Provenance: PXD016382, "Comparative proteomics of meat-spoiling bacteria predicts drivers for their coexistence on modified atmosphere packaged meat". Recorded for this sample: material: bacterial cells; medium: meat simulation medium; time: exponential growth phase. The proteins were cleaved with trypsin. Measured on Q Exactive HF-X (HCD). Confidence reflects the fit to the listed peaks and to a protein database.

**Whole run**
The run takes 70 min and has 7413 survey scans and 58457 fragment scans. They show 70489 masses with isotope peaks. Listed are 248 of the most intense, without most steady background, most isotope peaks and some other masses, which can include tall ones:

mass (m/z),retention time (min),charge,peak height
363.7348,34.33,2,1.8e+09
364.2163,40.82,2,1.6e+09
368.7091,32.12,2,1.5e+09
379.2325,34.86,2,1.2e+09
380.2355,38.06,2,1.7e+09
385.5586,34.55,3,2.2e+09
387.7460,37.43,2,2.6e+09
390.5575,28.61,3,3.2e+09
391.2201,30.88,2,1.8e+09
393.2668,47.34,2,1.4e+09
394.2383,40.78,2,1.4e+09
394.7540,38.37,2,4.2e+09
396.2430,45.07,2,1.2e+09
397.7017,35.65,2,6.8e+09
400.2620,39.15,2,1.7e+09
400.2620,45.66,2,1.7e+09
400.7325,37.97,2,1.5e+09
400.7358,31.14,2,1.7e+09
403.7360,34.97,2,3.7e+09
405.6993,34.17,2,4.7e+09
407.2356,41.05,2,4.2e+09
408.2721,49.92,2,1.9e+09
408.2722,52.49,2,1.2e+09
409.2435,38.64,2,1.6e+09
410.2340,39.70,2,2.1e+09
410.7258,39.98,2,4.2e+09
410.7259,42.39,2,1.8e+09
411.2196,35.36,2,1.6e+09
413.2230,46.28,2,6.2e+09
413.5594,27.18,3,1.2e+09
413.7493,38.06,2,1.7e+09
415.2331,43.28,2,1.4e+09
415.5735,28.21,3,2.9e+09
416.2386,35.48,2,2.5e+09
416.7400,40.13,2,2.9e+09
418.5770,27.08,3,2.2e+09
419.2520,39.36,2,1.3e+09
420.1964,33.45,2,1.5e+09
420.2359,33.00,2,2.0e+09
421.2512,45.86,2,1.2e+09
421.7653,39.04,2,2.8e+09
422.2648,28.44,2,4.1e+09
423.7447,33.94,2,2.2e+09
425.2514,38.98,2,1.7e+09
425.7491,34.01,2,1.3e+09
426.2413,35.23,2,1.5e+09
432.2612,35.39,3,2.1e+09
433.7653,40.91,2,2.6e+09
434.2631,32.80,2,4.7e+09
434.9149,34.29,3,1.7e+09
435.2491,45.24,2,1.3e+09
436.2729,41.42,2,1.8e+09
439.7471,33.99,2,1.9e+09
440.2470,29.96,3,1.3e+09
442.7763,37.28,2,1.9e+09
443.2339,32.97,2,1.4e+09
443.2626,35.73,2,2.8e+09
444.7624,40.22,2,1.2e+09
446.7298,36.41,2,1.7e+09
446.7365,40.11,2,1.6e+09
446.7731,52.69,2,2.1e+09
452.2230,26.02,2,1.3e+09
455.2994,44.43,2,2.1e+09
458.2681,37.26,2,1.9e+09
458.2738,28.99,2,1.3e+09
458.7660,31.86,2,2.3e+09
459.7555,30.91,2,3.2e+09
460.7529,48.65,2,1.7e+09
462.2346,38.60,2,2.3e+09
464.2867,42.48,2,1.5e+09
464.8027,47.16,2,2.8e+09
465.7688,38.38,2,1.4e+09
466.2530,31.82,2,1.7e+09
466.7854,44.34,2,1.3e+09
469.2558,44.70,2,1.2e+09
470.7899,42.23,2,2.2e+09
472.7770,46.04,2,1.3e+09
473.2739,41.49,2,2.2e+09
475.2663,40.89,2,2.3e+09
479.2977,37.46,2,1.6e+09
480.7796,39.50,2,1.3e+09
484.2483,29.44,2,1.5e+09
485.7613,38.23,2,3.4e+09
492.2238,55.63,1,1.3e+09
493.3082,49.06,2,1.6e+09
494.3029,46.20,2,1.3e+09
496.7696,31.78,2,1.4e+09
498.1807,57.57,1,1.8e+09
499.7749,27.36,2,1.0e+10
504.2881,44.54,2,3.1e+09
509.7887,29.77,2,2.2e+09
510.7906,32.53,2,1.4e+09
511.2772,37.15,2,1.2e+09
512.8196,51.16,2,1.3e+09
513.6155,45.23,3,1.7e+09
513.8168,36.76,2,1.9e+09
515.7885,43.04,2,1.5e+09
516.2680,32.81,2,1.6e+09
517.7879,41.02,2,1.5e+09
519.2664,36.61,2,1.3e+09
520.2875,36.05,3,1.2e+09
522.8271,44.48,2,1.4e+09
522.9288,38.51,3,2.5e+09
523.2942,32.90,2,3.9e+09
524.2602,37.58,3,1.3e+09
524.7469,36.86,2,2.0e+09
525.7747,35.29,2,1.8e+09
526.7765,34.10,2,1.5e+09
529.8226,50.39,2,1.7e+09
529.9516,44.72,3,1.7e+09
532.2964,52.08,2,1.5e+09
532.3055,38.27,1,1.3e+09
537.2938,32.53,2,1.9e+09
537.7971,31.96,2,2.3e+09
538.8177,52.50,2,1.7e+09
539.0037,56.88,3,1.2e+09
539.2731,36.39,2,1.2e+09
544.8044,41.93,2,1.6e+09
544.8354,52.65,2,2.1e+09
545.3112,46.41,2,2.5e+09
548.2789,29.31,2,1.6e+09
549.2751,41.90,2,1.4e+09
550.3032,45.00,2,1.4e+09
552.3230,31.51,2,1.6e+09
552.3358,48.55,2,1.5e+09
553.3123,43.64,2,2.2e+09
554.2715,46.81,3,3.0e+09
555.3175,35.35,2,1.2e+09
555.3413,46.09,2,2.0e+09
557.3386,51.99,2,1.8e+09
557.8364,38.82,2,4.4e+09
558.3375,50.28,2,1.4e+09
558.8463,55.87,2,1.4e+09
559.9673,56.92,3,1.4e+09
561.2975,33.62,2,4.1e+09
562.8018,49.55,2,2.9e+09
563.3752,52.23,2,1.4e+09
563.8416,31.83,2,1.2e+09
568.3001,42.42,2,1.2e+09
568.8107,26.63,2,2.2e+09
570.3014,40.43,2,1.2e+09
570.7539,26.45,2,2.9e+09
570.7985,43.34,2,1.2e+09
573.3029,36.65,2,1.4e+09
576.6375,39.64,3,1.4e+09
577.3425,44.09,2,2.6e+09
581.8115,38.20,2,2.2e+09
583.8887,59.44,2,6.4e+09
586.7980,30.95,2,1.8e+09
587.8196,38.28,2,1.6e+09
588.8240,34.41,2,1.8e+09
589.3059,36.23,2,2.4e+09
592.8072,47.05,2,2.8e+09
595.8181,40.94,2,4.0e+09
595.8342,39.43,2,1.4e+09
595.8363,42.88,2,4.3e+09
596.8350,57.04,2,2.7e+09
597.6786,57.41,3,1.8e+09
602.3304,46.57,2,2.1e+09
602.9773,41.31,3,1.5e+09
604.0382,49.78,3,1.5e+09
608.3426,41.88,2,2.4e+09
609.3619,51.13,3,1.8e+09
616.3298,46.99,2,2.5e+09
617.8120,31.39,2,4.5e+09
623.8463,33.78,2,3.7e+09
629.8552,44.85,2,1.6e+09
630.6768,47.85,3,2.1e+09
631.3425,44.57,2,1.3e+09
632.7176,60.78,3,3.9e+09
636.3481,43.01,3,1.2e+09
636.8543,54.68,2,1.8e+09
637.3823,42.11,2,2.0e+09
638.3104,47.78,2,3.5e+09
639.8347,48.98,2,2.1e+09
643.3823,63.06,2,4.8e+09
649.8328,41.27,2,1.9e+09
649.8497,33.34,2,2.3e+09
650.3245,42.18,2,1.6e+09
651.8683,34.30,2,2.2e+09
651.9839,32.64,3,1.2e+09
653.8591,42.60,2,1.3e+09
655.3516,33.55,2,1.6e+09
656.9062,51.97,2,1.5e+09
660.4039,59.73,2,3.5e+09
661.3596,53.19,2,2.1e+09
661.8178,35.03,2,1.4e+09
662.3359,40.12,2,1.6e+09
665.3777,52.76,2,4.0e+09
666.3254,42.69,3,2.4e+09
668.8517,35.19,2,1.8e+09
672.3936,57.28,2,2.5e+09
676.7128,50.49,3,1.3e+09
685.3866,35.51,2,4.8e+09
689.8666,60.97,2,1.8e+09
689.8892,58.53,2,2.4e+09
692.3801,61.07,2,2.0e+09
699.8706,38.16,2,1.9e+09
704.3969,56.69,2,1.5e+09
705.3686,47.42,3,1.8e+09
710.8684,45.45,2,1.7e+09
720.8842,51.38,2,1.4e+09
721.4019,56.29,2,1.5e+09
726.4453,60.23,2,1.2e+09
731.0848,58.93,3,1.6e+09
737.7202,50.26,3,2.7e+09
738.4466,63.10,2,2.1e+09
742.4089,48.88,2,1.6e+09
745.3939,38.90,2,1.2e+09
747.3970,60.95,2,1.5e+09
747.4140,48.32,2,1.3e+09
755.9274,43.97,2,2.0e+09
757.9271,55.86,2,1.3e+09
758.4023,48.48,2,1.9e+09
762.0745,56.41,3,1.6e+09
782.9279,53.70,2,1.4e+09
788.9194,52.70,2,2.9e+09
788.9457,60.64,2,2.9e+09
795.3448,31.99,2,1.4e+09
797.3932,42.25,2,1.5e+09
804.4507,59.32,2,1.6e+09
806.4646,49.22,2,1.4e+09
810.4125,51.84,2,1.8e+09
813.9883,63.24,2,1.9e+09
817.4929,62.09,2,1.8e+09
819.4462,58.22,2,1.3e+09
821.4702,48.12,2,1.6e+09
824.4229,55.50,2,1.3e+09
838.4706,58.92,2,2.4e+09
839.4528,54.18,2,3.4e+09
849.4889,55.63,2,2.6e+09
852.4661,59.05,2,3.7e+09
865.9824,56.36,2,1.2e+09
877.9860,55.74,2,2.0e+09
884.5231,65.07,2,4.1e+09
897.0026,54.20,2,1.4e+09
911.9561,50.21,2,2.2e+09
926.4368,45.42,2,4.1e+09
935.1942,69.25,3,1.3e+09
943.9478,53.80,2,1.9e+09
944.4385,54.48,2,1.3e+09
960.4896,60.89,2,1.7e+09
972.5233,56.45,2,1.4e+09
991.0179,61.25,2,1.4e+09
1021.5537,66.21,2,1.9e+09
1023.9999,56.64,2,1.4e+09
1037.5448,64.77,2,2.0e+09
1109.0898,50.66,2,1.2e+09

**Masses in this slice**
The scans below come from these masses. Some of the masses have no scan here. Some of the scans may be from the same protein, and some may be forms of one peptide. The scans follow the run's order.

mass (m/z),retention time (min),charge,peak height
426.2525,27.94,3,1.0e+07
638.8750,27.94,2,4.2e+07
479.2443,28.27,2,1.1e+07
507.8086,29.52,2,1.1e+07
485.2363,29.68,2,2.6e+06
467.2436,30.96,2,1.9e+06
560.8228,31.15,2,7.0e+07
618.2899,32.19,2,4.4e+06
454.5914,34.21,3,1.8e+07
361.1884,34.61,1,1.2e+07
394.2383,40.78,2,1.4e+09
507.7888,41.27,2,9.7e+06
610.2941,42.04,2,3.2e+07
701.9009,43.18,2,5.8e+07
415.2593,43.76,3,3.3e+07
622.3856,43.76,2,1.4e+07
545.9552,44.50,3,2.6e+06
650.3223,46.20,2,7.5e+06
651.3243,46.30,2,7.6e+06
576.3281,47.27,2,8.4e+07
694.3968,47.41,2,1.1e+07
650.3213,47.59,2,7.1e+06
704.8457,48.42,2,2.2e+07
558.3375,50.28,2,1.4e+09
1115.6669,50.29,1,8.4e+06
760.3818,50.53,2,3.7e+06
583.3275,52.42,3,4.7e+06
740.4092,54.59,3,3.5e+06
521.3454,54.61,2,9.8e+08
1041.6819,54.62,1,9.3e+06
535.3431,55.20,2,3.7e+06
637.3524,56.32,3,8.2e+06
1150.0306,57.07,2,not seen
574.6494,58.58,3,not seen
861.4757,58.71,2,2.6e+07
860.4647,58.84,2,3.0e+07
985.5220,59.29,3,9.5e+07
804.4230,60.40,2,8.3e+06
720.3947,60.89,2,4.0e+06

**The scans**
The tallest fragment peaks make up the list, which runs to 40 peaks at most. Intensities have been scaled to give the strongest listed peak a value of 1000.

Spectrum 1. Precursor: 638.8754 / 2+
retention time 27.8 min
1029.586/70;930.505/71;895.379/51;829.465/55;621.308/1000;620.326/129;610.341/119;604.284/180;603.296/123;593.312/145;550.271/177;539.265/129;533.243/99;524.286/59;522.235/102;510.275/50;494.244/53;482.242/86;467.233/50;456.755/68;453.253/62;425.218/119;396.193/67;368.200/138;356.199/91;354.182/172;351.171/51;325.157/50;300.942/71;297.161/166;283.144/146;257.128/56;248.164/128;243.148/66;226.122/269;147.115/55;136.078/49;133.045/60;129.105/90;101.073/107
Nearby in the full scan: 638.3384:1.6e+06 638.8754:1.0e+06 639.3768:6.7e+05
Putative peptide: RGVGTTGTVTVTK (confidence 90%)
Annotation: [(248.164, "y2+"), (129.105, "y1-H2O+"), (930.505, "b10+"), (1029.586, "b11+"), (456.755, "b10-H2O++"), (829.465, "b9+"), (147.115, "y1+")]

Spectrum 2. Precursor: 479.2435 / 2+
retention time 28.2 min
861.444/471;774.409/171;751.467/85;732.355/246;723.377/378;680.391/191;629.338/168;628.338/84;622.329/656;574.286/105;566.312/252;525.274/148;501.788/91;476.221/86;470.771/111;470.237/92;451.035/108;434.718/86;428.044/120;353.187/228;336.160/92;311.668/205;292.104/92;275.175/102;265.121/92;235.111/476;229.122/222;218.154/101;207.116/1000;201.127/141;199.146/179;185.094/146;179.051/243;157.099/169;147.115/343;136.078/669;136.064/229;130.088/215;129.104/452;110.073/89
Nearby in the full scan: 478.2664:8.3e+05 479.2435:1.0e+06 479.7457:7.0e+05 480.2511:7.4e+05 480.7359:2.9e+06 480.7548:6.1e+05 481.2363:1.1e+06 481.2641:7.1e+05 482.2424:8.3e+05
Putative peptide: AYTPSYQK (confidence 99%)
Annotation: [(207.116, "a2+"), (136.078, "immonium Y"), (622.329, "y5+"), (235.111, "b2+"), (129.104, "y1-H2O+"), (723.377, "y6+"), (147.115, "y1+"), (353.187, "y6-H2O++"), (130.088, "y1-NH3+"), (311.668, "y5++"), (157.099, "int PS-CO"), (525.274, "y4+"), (185.094, "int PS"), (275.175, "y2+"), (265.121, "int YT"), (336.160, "b3+"), (470.237, "parent-H2O++"), (434.718, "y7-H2O++"), (476.221, "int PSYQ")]

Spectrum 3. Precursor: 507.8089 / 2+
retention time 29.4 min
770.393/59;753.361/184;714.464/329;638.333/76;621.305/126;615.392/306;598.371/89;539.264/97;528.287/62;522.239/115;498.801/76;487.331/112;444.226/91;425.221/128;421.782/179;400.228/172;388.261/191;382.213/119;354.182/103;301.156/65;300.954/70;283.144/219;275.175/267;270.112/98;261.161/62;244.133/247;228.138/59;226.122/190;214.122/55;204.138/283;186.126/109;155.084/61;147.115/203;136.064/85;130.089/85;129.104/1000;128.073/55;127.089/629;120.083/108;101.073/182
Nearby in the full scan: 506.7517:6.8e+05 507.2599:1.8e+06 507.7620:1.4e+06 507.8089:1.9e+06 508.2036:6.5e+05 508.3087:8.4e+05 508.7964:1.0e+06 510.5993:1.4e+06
Putative peptide: GDKVQVLAGK (confidence 99%)
Annotation: [(129.104, "y1-H2O+"), (714.464, "y7+"), (615.392, "y6+"), (204.138, "y2+"), (275.175, "y3+"), (283.144, "b3-H2O+"), (147.115, "y1+"), (388.261, "y4+"), (101.073, "immonium Q"), (421.782, "y8++"), (400.228, "b4+"), (382.213, "b4-H2O+"), (487.331, "y5+"), (186.126, "y2-H2O+"), (598.371, "y6-NH3+"), (130.089, "y1-NH3+"), (498.801, "parent-H2O++"), (301.156, "b3+"), (528.287, "b5+")]

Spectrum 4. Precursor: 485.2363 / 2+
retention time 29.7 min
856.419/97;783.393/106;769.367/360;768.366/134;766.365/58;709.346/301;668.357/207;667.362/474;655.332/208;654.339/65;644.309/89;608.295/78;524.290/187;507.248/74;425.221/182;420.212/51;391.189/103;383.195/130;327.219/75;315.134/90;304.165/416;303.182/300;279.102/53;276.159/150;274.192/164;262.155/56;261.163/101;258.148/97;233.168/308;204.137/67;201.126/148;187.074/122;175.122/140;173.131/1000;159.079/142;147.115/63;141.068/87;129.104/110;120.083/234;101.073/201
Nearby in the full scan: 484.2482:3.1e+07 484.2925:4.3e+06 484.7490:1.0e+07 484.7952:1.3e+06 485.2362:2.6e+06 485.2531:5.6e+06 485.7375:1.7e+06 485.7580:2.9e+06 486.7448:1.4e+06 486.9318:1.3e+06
Putative peptide: GEQMVYSR (confidence 99%)
Annotation: [(655.332, "y5+"), (101.073, "immonium Q"), (524.290, "y4+"), (425.221, "y3+"), (159.079, "a2+"), (175.122, "y1+"), (383.195, "y6-H2O++"), (187.074, "b2+"), (783.393, "y6+"), (315.134, "b3+"), (766.365, "y6-NH3+"), (262.155, "y2+")]

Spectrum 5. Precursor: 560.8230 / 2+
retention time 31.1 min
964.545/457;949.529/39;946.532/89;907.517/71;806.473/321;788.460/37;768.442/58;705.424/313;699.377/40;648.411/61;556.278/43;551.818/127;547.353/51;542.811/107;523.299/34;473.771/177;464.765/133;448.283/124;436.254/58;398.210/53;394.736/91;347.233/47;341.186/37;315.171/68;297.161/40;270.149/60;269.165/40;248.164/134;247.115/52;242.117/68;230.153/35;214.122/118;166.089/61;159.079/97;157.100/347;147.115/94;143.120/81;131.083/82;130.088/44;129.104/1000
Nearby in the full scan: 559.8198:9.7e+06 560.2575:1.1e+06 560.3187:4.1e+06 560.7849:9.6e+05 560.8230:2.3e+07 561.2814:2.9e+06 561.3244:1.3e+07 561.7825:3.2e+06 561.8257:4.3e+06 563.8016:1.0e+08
Putative peptide: GVGTTGTVTVTK (confidence 99%)
Annotation: [(129.104, "a2+"), (964.545, "y10+"), (157.100, "b2+"), (806.473, "y8+"), (705.424, "y7+"), (473.771, "y10-H2O++"), (248.164, "y2+"), (551.818, "parent-H2O++"), (448.283, "y4+"), (214.122, "b3+"), (159.079, "int GT"), (147.115, "y1+"), (394.736, "y8-H2O++"), (946.532, "y10-H2O+"), (131.083, "int GT-CO"), (907.517, "y9+"), (315.171, "b4+"), (398.210, "b5-H2O+"), (547.353, "y5+"), (347.233, "y3+"), (130.088, "y1-NH3+"), (556.278, "b7-H2O+"), (297.161, "b4-H2O+"), (788.460, "y8-H2O+"), (230.153, "y2-H2O+")]

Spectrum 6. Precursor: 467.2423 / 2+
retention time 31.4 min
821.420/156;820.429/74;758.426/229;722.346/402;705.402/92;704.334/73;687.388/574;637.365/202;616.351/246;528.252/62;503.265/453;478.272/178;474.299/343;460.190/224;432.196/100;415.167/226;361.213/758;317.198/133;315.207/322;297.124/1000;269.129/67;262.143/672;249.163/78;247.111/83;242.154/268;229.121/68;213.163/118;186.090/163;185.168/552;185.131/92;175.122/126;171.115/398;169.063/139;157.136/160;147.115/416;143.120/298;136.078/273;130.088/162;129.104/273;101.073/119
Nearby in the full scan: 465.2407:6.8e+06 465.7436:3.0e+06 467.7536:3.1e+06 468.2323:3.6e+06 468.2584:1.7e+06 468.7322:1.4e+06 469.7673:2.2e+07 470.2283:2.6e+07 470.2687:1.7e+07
Putative peptide: [-18.0106]-EGQYIVDK (confidence 75%); or something else (confidence 25%)
Annotation: [(297.124, "b3+"), (361.213, "y3+"), (262.143, "y2+"), (185.168, "int IV-CO"), (147.115, "y1+"), (474.299, "y4+"), (129.104, "y1-H2O+"), (136.078, "immonium Y"), (460.190, "b4+"), (637.365, "y5+"), (186.090, "int GQ"), (130.088, "y1-NH3+"), (169.063, "b2+"), (101.073, "immonium Q"), (213.163, "int IV"), (432.196, "a4+"), (269.129, "a3+")]

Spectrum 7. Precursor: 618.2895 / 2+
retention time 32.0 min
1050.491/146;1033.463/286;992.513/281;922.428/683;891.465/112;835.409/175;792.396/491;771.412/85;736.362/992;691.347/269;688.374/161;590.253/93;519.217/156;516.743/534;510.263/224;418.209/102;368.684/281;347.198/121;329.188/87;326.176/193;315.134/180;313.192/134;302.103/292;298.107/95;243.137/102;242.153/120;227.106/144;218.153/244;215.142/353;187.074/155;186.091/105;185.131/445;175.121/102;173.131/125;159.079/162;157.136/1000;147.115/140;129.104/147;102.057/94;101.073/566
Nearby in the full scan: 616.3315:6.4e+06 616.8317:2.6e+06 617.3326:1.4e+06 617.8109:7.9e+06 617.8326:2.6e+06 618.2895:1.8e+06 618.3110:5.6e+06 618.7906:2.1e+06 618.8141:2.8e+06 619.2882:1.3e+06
Putative peptide: DADVM[+15.9949]AQLNDK (confidence 99%)
Annotation: [(101.073, "immonium Q"), (516.743, "y9-NH3++"), (302.103, "b3+"), (835.409, "y7+"), (159.079, "a2+"), (688.374, "y6+"), (187.074, "b2+"), (129.104, "y1-H2O+"), (147.115, "y1+"), (418.209, "y7++"), (771.412, "y7-CH4SO+")]
Probably co-isolated: ALQGEPEYEAK/2 at m/z 617.81, with b2+ 185.131, y2+ 218.153, b3+ 313.192, y3+ 347.198, y4+ 510.263, y6+ 736.362, y8+ 922.428, y9+ 1050.491

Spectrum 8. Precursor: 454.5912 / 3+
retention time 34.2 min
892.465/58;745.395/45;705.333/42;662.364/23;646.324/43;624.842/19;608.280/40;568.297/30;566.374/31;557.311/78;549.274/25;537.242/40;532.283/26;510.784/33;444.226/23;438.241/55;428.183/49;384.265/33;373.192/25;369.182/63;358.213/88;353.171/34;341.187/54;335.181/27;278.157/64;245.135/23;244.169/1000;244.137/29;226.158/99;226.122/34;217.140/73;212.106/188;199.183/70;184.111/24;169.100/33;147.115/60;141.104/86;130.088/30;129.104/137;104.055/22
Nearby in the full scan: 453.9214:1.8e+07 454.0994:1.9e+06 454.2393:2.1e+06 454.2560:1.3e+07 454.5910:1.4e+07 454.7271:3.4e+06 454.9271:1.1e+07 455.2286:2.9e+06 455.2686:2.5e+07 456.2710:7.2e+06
Putative peptide: IIDKFVNGEQAK (confidence 90%)
Annotation: [(129.104, "y1-H2O+"), (199.183, "a2+"), (147.115, "y1+"), (892.465, "y8+"), (745.395, "y7+"), (646.324, "y6+"), (510.784, "y9++"), (568.297, "y10++"), (130.088, "y1-NH3+"), (532.283, "y5+"), (624.842, "y11++")]

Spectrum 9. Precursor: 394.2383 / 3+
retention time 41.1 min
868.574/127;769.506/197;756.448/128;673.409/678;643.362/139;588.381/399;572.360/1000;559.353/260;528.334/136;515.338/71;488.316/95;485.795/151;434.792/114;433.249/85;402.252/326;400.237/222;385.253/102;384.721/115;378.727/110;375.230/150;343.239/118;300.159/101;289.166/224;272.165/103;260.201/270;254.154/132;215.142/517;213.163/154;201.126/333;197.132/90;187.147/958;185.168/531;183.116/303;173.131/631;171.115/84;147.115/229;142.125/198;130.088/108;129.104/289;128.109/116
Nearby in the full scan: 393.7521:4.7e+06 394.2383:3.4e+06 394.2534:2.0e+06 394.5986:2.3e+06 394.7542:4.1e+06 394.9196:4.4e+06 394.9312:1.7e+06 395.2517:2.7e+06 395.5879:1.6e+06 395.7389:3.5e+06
Putative peptide: VITPHLEEIK as its M+2 isotope (confidence 85%); or something else (confidence 15%)
Annotation: [(185.168, "a2+"), (129.104, "y1-H2O+"), (260.201, "y2+"), (147.115, "y1+"), (289.166, "y7+++"), (213.163, "b2+"), (384.721, "y6++"), (130.088, "y1-NH3+"), (433.249, "y7++")]

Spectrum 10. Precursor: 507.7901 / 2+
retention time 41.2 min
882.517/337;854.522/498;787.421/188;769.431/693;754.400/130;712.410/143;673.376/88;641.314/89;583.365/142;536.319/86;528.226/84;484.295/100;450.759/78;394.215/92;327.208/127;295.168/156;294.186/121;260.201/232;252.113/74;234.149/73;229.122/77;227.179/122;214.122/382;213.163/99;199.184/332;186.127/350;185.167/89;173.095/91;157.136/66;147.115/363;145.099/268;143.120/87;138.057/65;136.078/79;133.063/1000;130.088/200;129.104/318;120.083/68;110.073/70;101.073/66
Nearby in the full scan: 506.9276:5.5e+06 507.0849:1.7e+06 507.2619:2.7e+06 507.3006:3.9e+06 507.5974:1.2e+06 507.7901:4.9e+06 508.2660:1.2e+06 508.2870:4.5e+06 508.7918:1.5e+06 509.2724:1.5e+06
Putative peptide: DRVIVEGIN (confidence 99%)
Annotation: [(133.063, "y1+"), (769.431, "b7+"), (854.522, "a8+"), (882.517, "b8+"), (712.410, "b6+"), (583.365, "b5+"), (484.295, "b4+"), (229.122, "y2-NH3+")]

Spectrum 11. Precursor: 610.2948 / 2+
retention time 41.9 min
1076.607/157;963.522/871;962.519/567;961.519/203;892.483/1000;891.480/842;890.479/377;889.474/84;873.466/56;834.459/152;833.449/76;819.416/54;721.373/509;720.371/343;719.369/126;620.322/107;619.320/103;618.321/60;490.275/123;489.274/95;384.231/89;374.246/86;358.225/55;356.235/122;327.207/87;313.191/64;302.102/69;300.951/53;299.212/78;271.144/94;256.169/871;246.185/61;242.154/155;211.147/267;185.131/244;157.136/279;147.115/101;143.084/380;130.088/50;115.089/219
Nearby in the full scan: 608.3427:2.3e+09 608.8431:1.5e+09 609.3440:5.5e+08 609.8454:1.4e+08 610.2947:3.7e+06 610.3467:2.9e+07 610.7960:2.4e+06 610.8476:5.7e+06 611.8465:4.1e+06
Against scan 7, the neutral mass is about 15.99 Da lighter. Recurring here: that scan's b3+ and y1+. Shifted by that mass: that scan's y7+ to 819.416.
Putative peptide: DADVMAQLNDK (confidence 90%)
Annotation: [(147.115, "y1+"), (489.274, "y4+"), (302.102, "b3+"), (819.416, "y7+"), (130.088, "y1-NH3+")]

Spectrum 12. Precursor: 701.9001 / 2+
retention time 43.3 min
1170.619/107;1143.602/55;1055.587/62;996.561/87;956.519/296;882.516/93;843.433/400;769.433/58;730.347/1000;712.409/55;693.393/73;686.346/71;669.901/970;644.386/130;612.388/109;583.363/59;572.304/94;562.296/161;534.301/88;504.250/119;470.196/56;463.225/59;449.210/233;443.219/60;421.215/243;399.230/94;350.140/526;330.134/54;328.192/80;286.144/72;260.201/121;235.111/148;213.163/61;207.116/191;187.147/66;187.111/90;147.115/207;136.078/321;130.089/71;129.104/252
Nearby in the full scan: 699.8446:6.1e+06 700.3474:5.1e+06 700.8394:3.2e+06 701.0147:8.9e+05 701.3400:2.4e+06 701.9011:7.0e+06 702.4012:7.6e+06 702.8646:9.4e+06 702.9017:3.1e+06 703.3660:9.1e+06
Against scan 10, the neutral mass is about 388.22 Da heavier. Recurring here: that scan's b5+, b6+, b7+ and b8+.
Putative peptide: DRVIVEGINM[+15.9949]IK (confidence 99%)
Annotation: [(669.901, "parent-CH4SO++"), (129.104, "y1-H2O+"), (147.115, "y1+"), (644.386, "y11++"), (260.201, "y2+"), (612.388, "y11-CH4SO++"), (572.304, "b10++"), (882.516, "b8+"), (996.561, "b9+"), (693.393, "parent-NH3++"), (130.089, "y1-NH3+"), (583.363, "b5+"), (769.433, "b7+"), (712.409, "b6+"), (1143.602, "b10+")]

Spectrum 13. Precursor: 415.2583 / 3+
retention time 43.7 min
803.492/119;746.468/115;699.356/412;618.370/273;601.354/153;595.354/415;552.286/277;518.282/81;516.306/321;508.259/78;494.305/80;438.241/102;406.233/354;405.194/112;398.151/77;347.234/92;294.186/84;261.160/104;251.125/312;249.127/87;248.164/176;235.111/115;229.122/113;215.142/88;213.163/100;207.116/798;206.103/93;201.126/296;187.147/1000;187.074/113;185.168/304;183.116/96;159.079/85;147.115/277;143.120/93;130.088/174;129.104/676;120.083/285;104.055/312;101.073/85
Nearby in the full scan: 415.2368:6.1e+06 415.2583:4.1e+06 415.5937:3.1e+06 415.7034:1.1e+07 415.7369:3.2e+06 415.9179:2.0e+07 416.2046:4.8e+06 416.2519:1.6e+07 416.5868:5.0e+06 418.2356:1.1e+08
Putative peptide: VIVEGINMIKK (confidence 90%)
Annotation: [(129.104, "y1-H2O+"), (516.306, "y9++"), (104.055, "immonium M"), (185.168, "a2+"), (147.115, "y1+"), (130.088, "y1-NH3+"), (803.492, "y7+"), (746.468, "y6+"), (213.163, "b2+")]

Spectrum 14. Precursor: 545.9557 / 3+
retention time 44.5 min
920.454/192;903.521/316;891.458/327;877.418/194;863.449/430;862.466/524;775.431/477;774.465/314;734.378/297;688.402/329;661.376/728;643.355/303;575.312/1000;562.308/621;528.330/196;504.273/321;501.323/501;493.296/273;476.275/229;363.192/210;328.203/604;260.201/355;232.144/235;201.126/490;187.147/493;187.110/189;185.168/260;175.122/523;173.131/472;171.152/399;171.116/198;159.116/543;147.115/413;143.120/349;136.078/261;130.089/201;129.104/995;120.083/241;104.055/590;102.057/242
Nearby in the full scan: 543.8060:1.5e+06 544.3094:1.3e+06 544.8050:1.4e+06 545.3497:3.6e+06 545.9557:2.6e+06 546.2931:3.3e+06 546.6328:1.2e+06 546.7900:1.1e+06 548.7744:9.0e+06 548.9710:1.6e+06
Putative peptide: VKQGETMSSLADELK (confidence 90%)
Annotation: [(575.312, "y5+"), (129.104, "y1-H2O+"), (104.055, "immonium M"), (862.466, "y8+"), (775.431, "y7+"), (147.115, "y1+"), (260.201, "y2+"), (688.402, "y6+"), (504.273, "y4+"), (643.355, "b6+"), (102.057, "immonium E"), (130.089, "y1-NH3+")]

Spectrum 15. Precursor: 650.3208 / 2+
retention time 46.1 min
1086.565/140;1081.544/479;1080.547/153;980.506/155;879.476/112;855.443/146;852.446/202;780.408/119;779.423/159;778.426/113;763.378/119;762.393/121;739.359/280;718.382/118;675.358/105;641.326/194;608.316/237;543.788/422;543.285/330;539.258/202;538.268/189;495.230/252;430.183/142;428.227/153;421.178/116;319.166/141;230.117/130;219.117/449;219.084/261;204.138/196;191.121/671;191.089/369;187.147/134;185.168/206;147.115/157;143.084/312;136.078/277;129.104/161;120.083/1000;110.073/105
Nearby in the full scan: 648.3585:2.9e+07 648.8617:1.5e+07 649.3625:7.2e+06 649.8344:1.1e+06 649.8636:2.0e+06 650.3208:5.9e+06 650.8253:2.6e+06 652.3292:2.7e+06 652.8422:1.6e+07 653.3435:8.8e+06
Putative peptide: SMTGALMLGM[+15.9949]SGK (confidence 99%)
Annotation: [(191.089, "a2+"), (739.359, "y7+"), (219.084, "b2+"), (495.230, "y5+"), (608.316, "y6+"), (852.446, "y8+"), (204.138, "y2+"), (129.104, "y1-H2O+"), (147.115, "y1+"), (980.506, "y10+"), (430.183, "b5-H2O+"), (230.117, "int TGA"), (421.178, "y4-NH3+"), (675.358, "y7-CH4SO+")]

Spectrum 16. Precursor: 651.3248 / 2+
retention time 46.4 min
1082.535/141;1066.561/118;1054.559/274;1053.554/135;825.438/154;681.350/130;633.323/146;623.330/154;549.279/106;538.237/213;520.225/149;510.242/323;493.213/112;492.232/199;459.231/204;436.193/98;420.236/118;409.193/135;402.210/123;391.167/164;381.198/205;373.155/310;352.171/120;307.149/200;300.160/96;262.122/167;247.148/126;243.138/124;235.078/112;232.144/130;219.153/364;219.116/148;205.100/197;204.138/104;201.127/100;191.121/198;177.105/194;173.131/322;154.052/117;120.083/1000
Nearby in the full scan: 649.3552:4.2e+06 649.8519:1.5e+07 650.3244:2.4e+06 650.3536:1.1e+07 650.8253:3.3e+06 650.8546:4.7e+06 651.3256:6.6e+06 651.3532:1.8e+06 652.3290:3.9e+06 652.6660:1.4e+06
Putative peptide: unknown

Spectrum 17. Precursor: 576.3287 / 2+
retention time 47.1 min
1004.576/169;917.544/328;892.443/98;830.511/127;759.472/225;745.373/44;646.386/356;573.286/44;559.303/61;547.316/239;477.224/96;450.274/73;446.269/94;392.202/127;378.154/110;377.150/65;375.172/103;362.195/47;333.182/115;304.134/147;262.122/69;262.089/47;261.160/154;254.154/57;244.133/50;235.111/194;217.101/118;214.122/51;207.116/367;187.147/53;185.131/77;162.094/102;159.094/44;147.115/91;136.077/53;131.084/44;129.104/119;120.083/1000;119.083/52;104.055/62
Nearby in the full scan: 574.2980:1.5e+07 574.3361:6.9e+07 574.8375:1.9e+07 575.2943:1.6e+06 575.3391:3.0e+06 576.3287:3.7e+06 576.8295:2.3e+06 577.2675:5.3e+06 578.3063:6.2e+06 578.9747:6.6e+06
Putative peptide: FSSAIVTLGEK (confidence 99%)
Annotation: [(120.083, "immonium F"), (207.116, "a2+"), (646.386, "y6+"), (917.544, "y9+"), (547.316, "y5+"), (759.472, "y7+"), (235.111, "b2+"), (1004.576, "y10+"), (304.134, "b3-H2O+"), (830.511, "y8+"), (129.104, "y1-H2O+"), (217.101, "b2-H2O+"), (333.182, "y3+"), (375.172, "b4-H2O+"), (446.269, "y4+"), (147.115, "y1+"), (185.131, "int AI"), (450.274, "y9-H2O++")]

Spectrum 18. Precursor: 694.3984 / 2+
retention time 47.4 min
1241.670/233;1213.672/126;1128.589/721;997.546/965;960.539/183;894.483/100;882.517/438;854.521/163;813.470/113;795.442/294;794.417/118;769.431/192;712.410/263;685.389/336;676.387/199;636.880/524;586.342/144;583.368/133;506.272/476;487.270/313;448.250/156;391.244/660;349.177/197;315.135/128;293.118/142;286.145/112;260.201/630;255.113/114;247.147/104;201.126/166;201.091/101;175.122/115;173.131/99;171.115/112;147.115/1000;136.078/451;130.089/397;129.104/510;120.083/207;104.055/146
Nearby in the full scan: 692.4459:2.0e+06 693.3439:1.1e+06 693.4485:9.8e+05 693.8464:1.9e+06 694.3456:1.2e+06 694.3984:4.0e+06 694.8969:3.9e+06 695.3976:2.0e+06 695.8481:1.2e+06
Against scan 12, this peptide measures about 15.00 Da lighter. The peaks in common include scan 12's b5+, b6+, b7+, b8+, y1+ and y2+. Shifted by that mass, divided by the ion's charge: scan 12's b10+ to 1128.589, y11++ to 636.880.
Putative peptide: DRVIVEGIN[+0.9840]MIK (confidence 99%)
Annotation: [(147.115, "y1+"), (997.546, "b9+"), (1128.589, "b10+"), (391.244, "y3+"), (260.201, "y2+"), (636.880, "y11++"), (129.104, "y1-H2O+"), (506.272, "y4+"), (882.517, "b8+"), (130.089, "y1-NH3+"), (685.389, "parent-H2O++"), (712.410, "b6+"), (1241.670, "b11+"), (769.431, "b7+"), (854.521, "a8+"), (104.055, "immonium M"), (583.368, "b5+"), (1213.672, "a11+"), (255.113, "b2-NH3+"), (171.115, "int GI"), (286.145, "int VEG")]

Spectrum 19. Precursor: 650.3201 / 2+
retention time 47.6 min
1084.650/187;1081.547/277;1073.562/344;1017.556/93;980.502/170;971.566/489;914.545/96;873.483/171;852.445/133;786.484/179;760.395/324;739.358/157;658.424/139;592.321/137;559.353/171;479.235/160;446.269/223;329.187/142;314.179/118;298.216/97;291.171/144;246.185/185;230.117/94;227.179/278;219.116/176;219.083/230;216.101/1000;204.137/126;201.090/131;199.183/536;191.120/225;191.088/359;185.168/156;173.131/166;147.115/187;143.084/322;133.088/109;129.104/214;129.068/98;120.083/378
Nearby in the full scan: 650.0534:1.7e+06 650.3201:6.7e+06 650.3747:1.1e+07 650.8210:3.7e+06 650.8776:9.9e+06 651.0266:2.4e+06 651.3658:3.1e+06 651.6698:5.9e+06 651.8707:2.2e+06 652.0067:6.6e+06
The same precursor as scan 15. A modification may sit on another residue here, which would move the fragments between the two sites. Shared peaks include scan 15's b2+, y1+, y2+, y7+, y8+ and y10+.
Putative peptide: SMTGALM[+15.9949]LGMSGK (confidence 99%)
Annotation: [(191.088, "a2+"), (1081.547, "y11+"), (219.083, "b2+"), (129.104, "y1-H2O+"), (147.115, "y1+"), (980.502, "y10+"), (479.235, "y5+"), (739.358, "y7+"), (291.171, "y3+"), (592.321, "y6+"), (852.445, "y8+"), (204.137, "y2+"), (230.117, "int TGA"), (1017.556, "y11-CH4SO+")]
Probably co-isolated: LIAELGEGGLEAK/2 at m/z 650.37, with b2+ 227.179, b3+ 298.216, y8+ 760.395, y9+ 873.483, y11+ 1073.562

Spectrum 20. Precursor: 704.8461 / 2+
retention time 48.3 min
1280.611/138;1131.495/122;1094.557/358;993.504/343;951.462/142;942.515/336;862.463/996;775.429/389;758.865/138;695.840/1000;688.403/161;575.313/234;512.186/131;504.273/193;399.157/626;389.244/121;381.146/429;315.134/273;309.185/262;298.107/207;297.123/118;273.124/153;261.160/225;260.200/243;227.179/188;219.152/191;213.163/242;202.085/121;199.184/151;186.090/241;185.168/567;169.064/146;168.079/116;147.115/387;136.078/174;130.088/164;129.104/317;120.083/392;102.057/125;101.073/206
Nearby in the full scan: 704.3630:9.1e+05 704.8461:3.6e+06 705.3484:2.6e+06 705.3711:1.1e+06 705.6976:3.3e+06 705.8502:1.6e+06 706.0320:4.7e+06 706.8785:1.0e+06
Against scan 14, this peptide measures about 227.17 Da lighter. Shared peaks include scan 14's y1+, y2+, y4+, y5+, y6+, y7+ and y8+.
Putative peptide: QGETMSSLADELK (confidence 99%)
Annotation: [(695.840, "parent-H2O++"), (862.463, "y8+"), (399.157, "b4-NH3+"), (775.429, "y7+"), (147.115, "y1+"), (1094.557, "y10+"), (993.504, "y9+"), (129.104, "y1-H2O+"), (315.134, "b3+"), (260.200, "y2+"), (186.090, "b2+"), (575.313, "y5+"), (298.107, "b3-NH3+"), (101.073, "a1+"), (504.273, "y4+"), (130.088, "y1-NH3+"), (688.403, "y6+"), (169.064, "b2-NH3+"), (1280.611, "y12+"), (102.057, "immonium E"), (389.244, "y3+"), (297.123, "b3-H2O+"), (168.079, "b2-H2O+")]

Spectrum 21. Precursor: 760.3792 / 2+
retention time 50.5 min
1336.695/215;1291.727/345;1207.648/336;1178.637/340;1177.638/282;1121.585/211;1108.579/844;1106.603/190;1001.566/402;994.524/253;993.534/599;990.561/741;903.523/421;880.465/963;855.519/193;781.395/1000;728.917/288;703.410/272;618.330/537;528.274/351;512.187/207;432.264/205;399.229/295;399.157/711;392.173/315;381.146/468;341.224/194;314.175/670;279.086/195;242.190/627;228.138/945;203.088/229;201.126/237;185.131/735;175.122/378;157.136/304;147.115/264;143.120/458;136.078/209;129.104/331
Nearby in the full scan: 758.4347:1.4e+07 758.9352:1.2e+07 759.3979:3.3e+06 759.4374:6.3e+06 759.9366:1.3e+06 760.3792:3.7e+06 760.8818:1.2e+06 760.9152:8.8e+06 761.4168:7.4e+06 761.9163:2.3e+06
Putative peptide: [-17.0265]-QGETMSSLADELKK (confidence 90%)
Annotation: [(990.561, "y9+"), (399.157, "b4+"), (381.146, "b4-H2O+"), (903.523, "y8+"), (129.104, "y1-H2O+"), (703.410, "y6+"), (147.115, "y1+"), (512.187, "b5-H2O+")]
Probably co-isolated: IAEVDIVYGEGISR/2 at m/z 760.91, with y1+ 175.122, b2+ 185.131, b3+ 314.175, y4+ 432.264, b5+ 528.274, y6+ 618.330, y7+ 781.395, y8+ 880.465, y10+ 1108.579, y11+ 1207.648, y12+ 1336.695

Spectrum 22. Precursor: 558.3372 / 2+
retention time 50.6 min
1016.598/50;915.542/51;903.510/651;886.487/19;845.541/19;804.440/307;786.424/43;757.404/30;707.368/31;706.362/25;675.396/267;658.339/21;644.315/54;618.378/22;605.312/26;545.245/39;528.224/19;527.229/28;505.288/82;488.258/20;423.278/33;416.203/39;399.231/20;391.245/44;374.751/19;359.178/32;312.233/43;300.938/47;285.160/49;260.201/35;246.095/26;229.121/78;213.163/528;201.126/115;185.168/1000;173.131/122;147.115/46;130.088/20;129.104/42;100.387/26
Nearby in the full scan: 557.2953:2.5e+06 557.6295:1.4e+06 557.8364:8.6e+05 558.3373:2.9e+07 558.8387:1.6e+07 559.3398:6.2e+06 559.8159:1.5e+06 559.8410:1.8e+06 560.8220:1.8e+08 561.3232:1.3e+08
Compared with scan 13, the neutral mass is about 128.09 Da lighter. Shared peaks include scan 13's b2+ and y1+. Moved by the same mass: scan 13's y6+ to 618.378 (y5+ here), y7+ to 675.396 (y6+ here).
Putative peptide: VIVEGINMIK (confidence 99%)
Annotation: [(185.168, "a2+"), (903.510, "y8+"), (213.163, "b2+"), (804.440, "y7+"), (675.396, "y6+"), (201.126, "int VE-CO"), (505.288, "y4+"), (229.121, "int VE"), (1016.598, "y9+"), (285.160, "int GIN"), (147.115, "y1+"), (391.245, "y3+"), (786.424, "y7-H2O+"), (312.233, "b3+"), (129.104, "y1-H2O+"), (416.203, "int GINM"), (260.201, "y2+"), (359.178, "int INM"), (246.095, "int NM"), (618.378, "y5+"), (399.231, "int IVEG"), (130.088, "y1-NH3+"), (488.258, "y4-NH3+"), (886.487, "y8-NH3+")]

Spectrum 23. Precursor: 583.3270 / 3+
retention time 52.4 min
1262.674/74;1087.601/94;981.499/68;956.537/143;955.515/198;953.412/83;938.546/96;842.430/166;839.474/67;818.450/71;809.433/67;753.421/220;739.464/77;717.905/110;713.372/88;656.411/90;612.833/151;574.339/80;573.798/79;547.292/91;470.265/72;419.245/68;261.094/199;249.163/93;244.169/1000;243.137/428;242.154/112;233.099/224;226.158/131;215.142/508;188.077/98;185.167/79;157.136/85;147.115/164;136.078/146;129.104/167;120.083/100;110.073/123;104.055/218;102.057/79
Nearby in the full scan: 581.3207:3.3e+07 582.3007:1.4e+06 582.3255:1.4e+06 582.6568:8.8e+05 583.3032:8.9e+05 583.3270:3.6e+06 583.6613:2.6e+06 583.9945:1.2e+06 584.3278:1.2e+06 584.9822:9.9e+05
Putative peptide: IEAPIHMSNVALLDPK (confidence 90%)
Annotation: [(244.169, "y2+"), (215.142, "a2+"), (243.137, "b2+"), (753.421, "y14++"), (104.055, "immonium M"), (129.104, "y1-H2O+"), (147.115, "y1+"), (612.833, "y11++"), (226.158, "y2-H2O+"), (110.073, "immonium H"), (717.905, "y13++"), (938.546, "y9-H2O+"), (1087.601, "y10+"), (656.411, "y6+"), (102.057, "immonium E"), (573.798, "b11-NH3++"), (470.265, "y9-NH3++"), (419.245, "int APIH"), (809.433, "y15-NH3++")]

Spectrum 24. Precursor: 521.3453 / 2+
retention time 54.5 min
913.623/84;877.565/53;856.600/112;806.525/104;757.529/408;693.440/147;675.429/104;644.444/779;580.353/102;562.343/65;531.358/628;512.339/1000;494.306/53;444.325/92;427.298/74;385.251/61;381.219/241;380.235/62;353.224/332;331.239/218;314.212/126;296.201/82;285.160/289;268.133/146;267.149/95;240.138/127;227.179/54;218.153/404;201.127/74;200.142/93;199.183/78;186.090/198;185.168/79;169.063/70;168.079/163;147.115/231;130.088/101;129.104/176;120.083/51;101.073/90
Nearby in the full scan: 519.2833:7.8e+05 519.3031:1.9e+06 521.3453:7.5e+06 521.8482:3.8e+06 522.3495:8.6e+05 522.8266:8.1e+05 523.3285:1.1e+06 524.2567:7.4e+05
Putative peptide: QGVILSIIAK (confidence 99%)
Annotation: [(512.339, "parent-H2O++"), (644.444, "y6+"), (531.358, "y5+"), (757.529, "y7+"), (218.153, "y2+"), (285.160, "b3+"), (381.219, "b4-NH3+"), (147.115, "y1+"), (331.239, "y3+"), (186.090, "b2+"), (129.104, "y1-H2O+"), (168.079, "b2-H2O+"), (693.440, "b7-H2O+"), (268.133, "b3-NH3+"), (314.212, "y3-NH3+"), (856.600, "y8+"), (806.525, "b8-H2O+"), (580.353, "b6-H2O+"), (130.088, "y1-NH3+"), (267.149, "b3-H2O+"), (200.142, "y2-H2O+"), (444.325, "y4+"), (101.073, "a1+"), (913.623, "y9+"), (199.183, "int IL-CO"), (427.298, "y4-NH3+"), (201.127, "y2-NH3+"), (169.063, "b2-NH3+"), (380.235, "b4-H2O+"), (385.251, "int SIIA"), (227.179, "int IL"), (877.565, "b9-H2O+"), (494.306, "b5-NH3+")]

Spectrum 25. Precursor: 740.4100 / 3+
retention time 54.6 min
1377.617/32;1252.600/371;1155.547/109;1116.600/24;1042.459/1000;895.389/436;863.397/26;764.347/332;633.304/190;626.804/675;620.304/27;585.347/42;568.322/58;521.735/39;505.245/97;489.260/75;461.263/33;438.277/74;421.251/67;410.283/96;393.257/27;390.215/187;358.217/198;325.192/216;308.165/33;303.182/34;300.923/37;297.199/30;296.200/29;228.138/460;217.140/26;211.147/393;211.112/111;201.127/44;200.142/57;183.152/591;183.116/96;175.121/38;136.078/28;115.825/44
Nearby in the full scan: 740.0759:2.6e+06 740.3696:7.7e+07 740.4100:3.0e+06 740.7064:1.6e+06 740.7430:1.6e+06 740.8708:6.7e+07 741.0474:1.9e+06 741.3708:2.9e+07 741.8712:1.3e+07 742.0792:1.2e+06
Putative peptide: MIEKYPNLITDNVLQEGIK as its M+1 isotope (confidence 45%); or something else (confidence 55%)
Annotation: [(136.078, "immonium Y"), (217.140, "a2+"), (1116.600, "y10+")]

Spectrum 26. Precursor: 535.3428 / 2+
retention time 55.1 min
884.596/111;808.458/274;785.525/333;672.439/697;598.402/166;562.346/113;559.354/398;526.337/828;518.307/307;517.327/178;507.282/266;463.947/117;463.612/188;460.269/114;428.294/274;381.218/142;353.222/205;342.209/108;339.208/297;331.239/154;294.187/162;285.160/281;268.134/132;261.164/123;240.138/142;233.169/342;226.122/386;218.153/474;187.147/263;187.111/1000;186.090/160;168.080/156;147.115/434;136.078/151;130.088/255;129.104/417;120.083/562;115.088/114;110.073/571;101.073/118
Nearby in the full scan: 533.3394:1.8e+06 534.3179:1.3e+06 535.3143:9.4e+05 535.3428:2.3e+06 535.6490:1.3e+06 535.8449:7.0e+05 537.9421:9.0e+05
Relative to scan 24, the neutral mass is about 28.00 Da heavier. Recurring here: scan 24's b2+, b3+, y1+, y2+ and y3+. Moved by the same mass: scan 24's y5+ to 559.354, y6+ to 672.439, y7+ to 785.525, y8+ to 884.596.
Putative peptide: QGVILS[+27.9949]IIAK (confidence 90%)
Annotation: [(526.337, "parent-H2O++"), (672.439, "y6+"), (218.153, "y2+"), (147.115, "y1+"), (129.104, "y1-H2O+"), (559.354, "y5+"), (785.525, "y7+"), (285.160, "b3+"), (130.088, "y1-NH3+"), (186.090, "b2+"), (168.080, "b2-H2O+"), (331.239, "y3+"), (381.218, "b4-NH3+"), (268.134, "b3-NH3+"), (101.073, "a1+"), (884.596, "y8+"), (342.209, "int ILS[+27.9949]")]

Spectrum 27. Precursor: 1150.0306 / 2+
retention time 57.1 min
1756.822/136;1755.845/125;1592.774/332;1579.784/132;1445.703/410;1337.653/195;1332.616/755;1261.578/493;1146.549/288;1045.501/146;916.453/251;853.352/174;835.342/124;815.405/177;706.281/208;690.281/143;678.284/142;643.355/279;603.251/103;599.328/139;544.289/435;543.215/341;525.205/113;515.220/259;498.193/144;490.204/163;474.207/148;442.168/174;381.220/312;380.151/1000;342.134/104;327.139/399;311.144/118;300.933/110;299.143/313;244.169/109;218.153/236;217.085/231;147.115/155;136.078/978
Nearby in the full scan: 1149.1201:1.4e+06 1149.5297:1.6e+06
Putative peptide: TDYYYFLADTETGDVYYAK as its M+1 isotope (confidence 99%)
Annotation: [(380.151, "b3+"), (136.078, "immonium Y"), (1332.616, "y12+"), (1261.578, "y11+"), (544.289, "y4+"), (1445.703, "y13+"), (327.139, "int YY"), (543.215, "b4+"), (1592.774, "y14+"), (299.143, "int YY-CO"), (381.220, "y3+"), (1146.549, "y10+"), (643.355, "y5+"), (515.220, "a4+"), (916.453, "y8+"), (218.153, "y2+"), (217.085, "b2+"), (706.281, "b5+"), (815.405, "y7+"), (853.352, "b6+"), (442.168, "int DYY"), (490.204, "int YYY"), (147.115, "y1+"), (474.207, "int YYF"), (1045.501, "y9+"), (678.284, "a5+"), (1755.845, "y15+"), (835.342, "b6-H2O+"), (311.144, "int YF"), (525.205, "b4-H2O+")]

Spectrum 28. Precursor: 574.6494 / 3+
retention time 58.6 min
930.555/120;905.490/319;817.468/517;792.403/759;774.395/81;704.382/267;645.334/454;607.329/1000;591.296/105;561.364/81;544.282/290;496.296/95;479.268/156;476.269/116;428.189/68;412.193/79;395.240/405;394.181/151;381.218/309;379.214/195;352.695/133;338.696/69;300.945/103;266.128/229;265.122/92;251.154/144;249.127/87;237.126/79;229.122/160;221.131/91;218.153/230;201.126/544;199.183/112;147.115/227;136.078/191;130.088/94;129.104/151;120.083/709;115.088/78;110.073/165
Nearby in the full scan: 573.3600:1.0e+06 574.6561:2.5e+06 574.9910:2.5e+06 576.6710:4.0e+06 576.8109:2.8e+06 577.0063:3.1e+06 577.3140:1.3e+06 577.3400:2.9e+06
Putative peptide: DLIHQPLIFTYYAK (confidence 90%)
Annotation: [(607.329, "b5+"), (792.403, "y6+"), (120.083, "immonium F"), (201.126, "a2+"), (817.468, "b7+"), (645.334, "y5+"), (905.490, "y7+"), (381.218, "y3+"), (544.282, "y4+"), (704.382, "b6+"), (218.153, "y2+"), (266.128, "int HQ"), (147.115, "y1+"), (379.214, "int IHQ"), (136.078, "immonium Y"), (110.073, "immonium H"), (229.122, "b2+"), (479.268, "b4+"), (394.181, "int FTY-H2O"), (129.104, "y1-H2O+"), (251.154, "int IH"), (352.695, "b6++"), (930.555, "b8+"), (476.269, "int IHQP"), (130.088, "y1-NH3+"), (265.122, "int TY"), (221.131, "int FT-CO"), (249.127, "int FT"), (774.395, "y6-H2O+"), (412.193, "int FTY"), (237.126, "int TY-CO"), (428.189, "int TYY")]

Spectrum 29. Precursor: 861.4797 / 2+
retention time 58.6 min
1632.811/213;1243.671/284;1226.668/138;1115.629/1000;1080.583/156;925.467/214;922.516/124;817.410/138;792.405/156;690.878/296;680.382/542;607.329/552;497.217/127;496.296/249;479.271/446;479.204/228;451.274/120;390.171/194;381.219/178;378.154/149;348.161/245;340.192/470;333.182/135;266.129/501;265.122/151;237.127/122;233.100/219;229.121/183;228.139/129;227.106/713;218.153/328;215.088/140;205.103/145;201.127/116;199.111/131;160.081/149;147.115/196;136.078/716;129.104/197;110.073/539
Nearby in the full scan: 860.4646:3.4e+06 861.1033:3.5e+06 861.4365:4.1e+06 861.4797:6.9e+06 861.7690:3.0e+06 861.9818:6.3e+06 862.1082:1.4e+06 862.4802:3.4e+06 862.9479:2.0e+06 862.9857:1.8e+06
Same neutral mass as scan 28, at another charge and at about the same time. The peaks in common include that scan's b2+, b4+, b5+, y1+, y2+, y3+ and y6+.
Putative peptide: DLIHQPLIFTYYAK (confidence 99%)
Annotation: [(1115.629, "y9+"), (136.078, "immonium Y"), (607.329, "b5+"), (110.073, "immonium H"), (266.129, "int HQ"), (479.271, "b4+"), (218.153, "y2+"), (690.878, "y11++"), (129.104, "y1-H2O+"), (147.115, "y1+"), (229.121, "b2+"), (381.219, "y3+"), (792.405, "y6+"), (265.122, "int TY"), (1226.668, "y10-NH3+"), (237.127, "int TY-CO"), (451.274, "a4+"), (201.127, "a2+")]

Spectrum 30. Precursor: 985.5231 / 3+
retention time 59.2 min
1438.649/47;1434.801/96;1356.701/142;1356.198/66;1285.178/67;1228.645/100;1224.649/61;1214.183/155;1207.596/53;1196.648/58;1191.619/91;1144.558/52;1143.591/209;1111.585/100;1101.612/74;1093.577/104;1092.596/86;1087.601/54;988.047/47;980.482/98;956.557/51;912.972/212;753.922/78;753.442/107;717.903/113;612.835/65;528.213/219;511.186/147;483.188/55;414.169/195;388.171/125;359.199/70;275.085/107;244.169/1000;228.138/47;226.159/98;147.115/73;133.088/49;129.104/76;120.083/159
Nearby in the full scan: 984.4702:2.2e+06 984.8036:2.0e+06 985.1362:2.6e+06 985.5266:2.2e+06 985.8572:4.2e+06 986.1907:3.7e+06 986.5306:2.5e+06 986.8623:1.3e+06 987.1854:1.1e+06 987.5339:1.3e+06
Relative to scan 23, the neutral mass is about 1206.59 Da heavier. The peaks in common include that scan's y1+, y2+, y10+, y11++ and y13++.
Putative peptide: PSNDNPQGGILNIEAPIHMSNVALLDPK (confidence 90%)
Annotation: [(244.169, "y2+"), (528.213, "b5+"), (414.169, "b4+"), (1214.183, "y23++"), (511.186, "b5-NH3+"), (1356.701, "b26++ isotope"), (717.903, "y13++"), (226.159, "y2-H2O+"), (1434.801, "y13+"), (129.104, "y1-H2O+"), (1101.612, "y21++"), (147.115, "y1+"), (359.199, "y3+"), (1356.198, "b26++"), (612.835, "y11++"), (1087.601, "y10+"), (1207.596, "b12+"), (956.557, "y9+"), (228.138, "int LN"), (988.047, "y18++")]

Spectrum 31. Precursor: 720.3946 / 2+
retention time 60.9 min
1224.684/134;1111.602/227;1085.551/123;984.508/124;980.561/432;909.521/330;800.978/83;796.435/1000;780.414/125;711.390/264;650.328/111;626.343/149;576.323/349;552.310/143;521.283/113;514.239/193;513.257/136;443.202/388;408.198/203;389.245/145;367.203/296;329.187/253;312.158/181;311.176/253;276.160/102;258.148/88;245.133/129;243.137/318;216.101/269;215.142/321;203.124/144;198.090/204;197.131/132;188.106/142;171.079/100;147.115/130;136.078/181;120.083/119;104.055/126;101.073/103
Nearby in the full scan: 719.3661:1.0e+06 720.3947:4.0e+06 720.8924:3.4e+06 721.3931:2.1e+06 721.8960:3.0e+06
Putative peptide: QSLMALPFYLEK (confidence 99%)
Annotation: [(796.435, "y6+"), (980.561, "y8+"), (443.202, "b4-NH3+"), (909.521, "y7+"), (215.142, "int LE-CO"), (243.137, "int LE"), (216.101, "b2+"), (711.390, "parent-H2O++"), (311.176, "b3-H2O+"), (329.187, "b3+"), (1111.602, "y9+"), (198.090, "b2-H2O+"), (408.198, "int PFY"), (514.239, "b5-NH3+"), (136.078, "immonium Y"), (312.158, "b3-NH3+"), (626.343, "b6-H2O+"), (389.245, "y3+"), (552.310, "y4+"), (188.106, "a2+"), (513.257, "b5-H2O+"), (1224.684, "y10+"), (147.115, "y1+"), (245.133, "int LM"), (104.055, "immonium M"), (120.083, "immonium F"), (521.283, "int LPFY"), (650.328, "int PFYLE"), (101.073, "a1+"), (276.160, "y2+"), (258.148, "y2-H2O+")]

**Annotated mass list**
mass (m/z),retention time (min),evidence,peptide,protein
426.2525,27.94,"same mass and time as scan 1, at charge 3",RGVGTTGTVTVTK,hslO
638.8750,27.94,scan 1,RGVGTTGTVTVTK,hslO
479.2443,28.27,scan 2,AYTPSYQK,N-acetyltransferase (A0A291BWH0)
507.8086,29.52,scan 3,GDKVQVLAGK,rplX
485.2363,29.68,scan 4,GEQMVYSR,N-acetyltransferase (A0A291BWH0)
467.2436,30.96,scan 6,[-18.0106]-EGQYIVDK (uncertain),"mltG, if the peptide is right"
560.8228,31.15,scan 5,GVGTTGTVTVTK,hslO
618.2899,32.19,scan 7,DADVM[+15.9949]AQLNDK,mltG
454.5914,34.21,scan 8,IIDKFVNGEQAK,mltG
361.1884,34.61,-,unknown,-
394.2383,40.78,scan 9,VITPHLEEIK as its M+2 isotope,mltG
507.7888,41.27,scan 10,DRVIVEGIN,rplX
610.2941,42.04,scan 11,DADVMAQLNDK,mltG
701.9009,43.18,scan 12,DRVIVEGINM[+15.9949]IK,rplX
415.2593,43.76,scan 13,VIVEGINMIKK,rplX
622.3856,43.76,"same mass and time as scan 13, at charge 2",VIVEGINMIKK,rplX
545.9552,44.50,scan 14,VKQGETMSSLADELK,mltG
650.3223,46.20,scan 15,SMTGALMLGM[+15.9949]SGK,hslO
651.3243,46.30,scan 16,unknown,-
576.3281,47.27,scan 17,FSSAIVTLGEK,hslO
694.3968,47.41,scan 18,DRVIVEGIN[+0.9840]MIK,rplX
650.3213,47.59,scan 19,SMTGALM[+15.9949]LGMSGK,hslO
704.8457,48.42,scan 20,QGETMSSLADELK,mltG
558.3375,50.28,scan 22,VIVEGINMIK,rplX
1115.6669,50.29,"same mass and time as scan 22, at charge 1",VIVEGINMIK,rplX
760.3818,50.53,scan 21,[-17.0265]-QGETMSSLADELKK,mltG
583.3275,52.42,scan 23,IEAPIHMSNVALLDPK,rplX
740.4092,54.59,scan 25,MIEKYPNLITDNVLQEGIK as its M+1 isotope (only a guess),"mltG, if the peptide is right"
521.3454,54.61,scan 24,QGVILSIIAK,rplX
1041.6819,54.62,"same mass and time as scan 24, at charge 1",QGVILSIIAK,rplX
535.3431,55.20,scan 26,QGVILS[+27.9949]IIAK,rplX
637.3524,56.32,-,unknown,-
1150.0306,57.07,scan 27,TDYYYFLADTETGDVYYAK as its M+1 isotope,mltG
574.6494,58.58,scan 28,DLIHQPLIFTYYAK,mltG
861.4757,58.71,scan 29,DLIHQPLIFTYYAK,mltG
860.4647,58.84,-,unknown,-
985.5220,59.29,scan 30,PSNDNPQGGILNIEAPIHMSNVALLDPK,rplX
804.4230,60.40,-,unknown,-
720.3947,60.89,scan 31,QSLMALPFYLEK,N-acetyltransferase (A0A291BWH0)

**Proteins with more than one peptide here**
- Scans 1, 5, 15, 17 and 19: 4 peptides of 33 kDa chaperonin (hslO, A0A1D2KFB8). These scans cover residues 46-58, 110-122 and 244-254 of its 294 residues.
- Scans 2, 4 and 31: 3 peptides of N-acetyltransferase (CNY62_03565, A0A291BWH0). These scans cover residues 6-13, 96-107 and 147-154 of its 164 residues.
- Scans 3, 10, 12, 13, 18, 22, 23, 24, 26 and 30: 8 peptides of Large ribosomal subunit protein uL24 (rplX, A0A1D2JVC5). These scans cover residues 6-15, 20-29, 31-43 and 47-74 of its 102 residues.
- Scans 7, 8, 9, 11, 14, 20, 21, 27, 28 and 29: 8 peptides of Endolytic murein transglycosylase (mltG, A0A1D2LB22). These scans cover residues 52-67, 69-82, 105-116, 143-153, 213-222 and 324-342 of its 356 residues. Scans 6 and 25 may belong here too.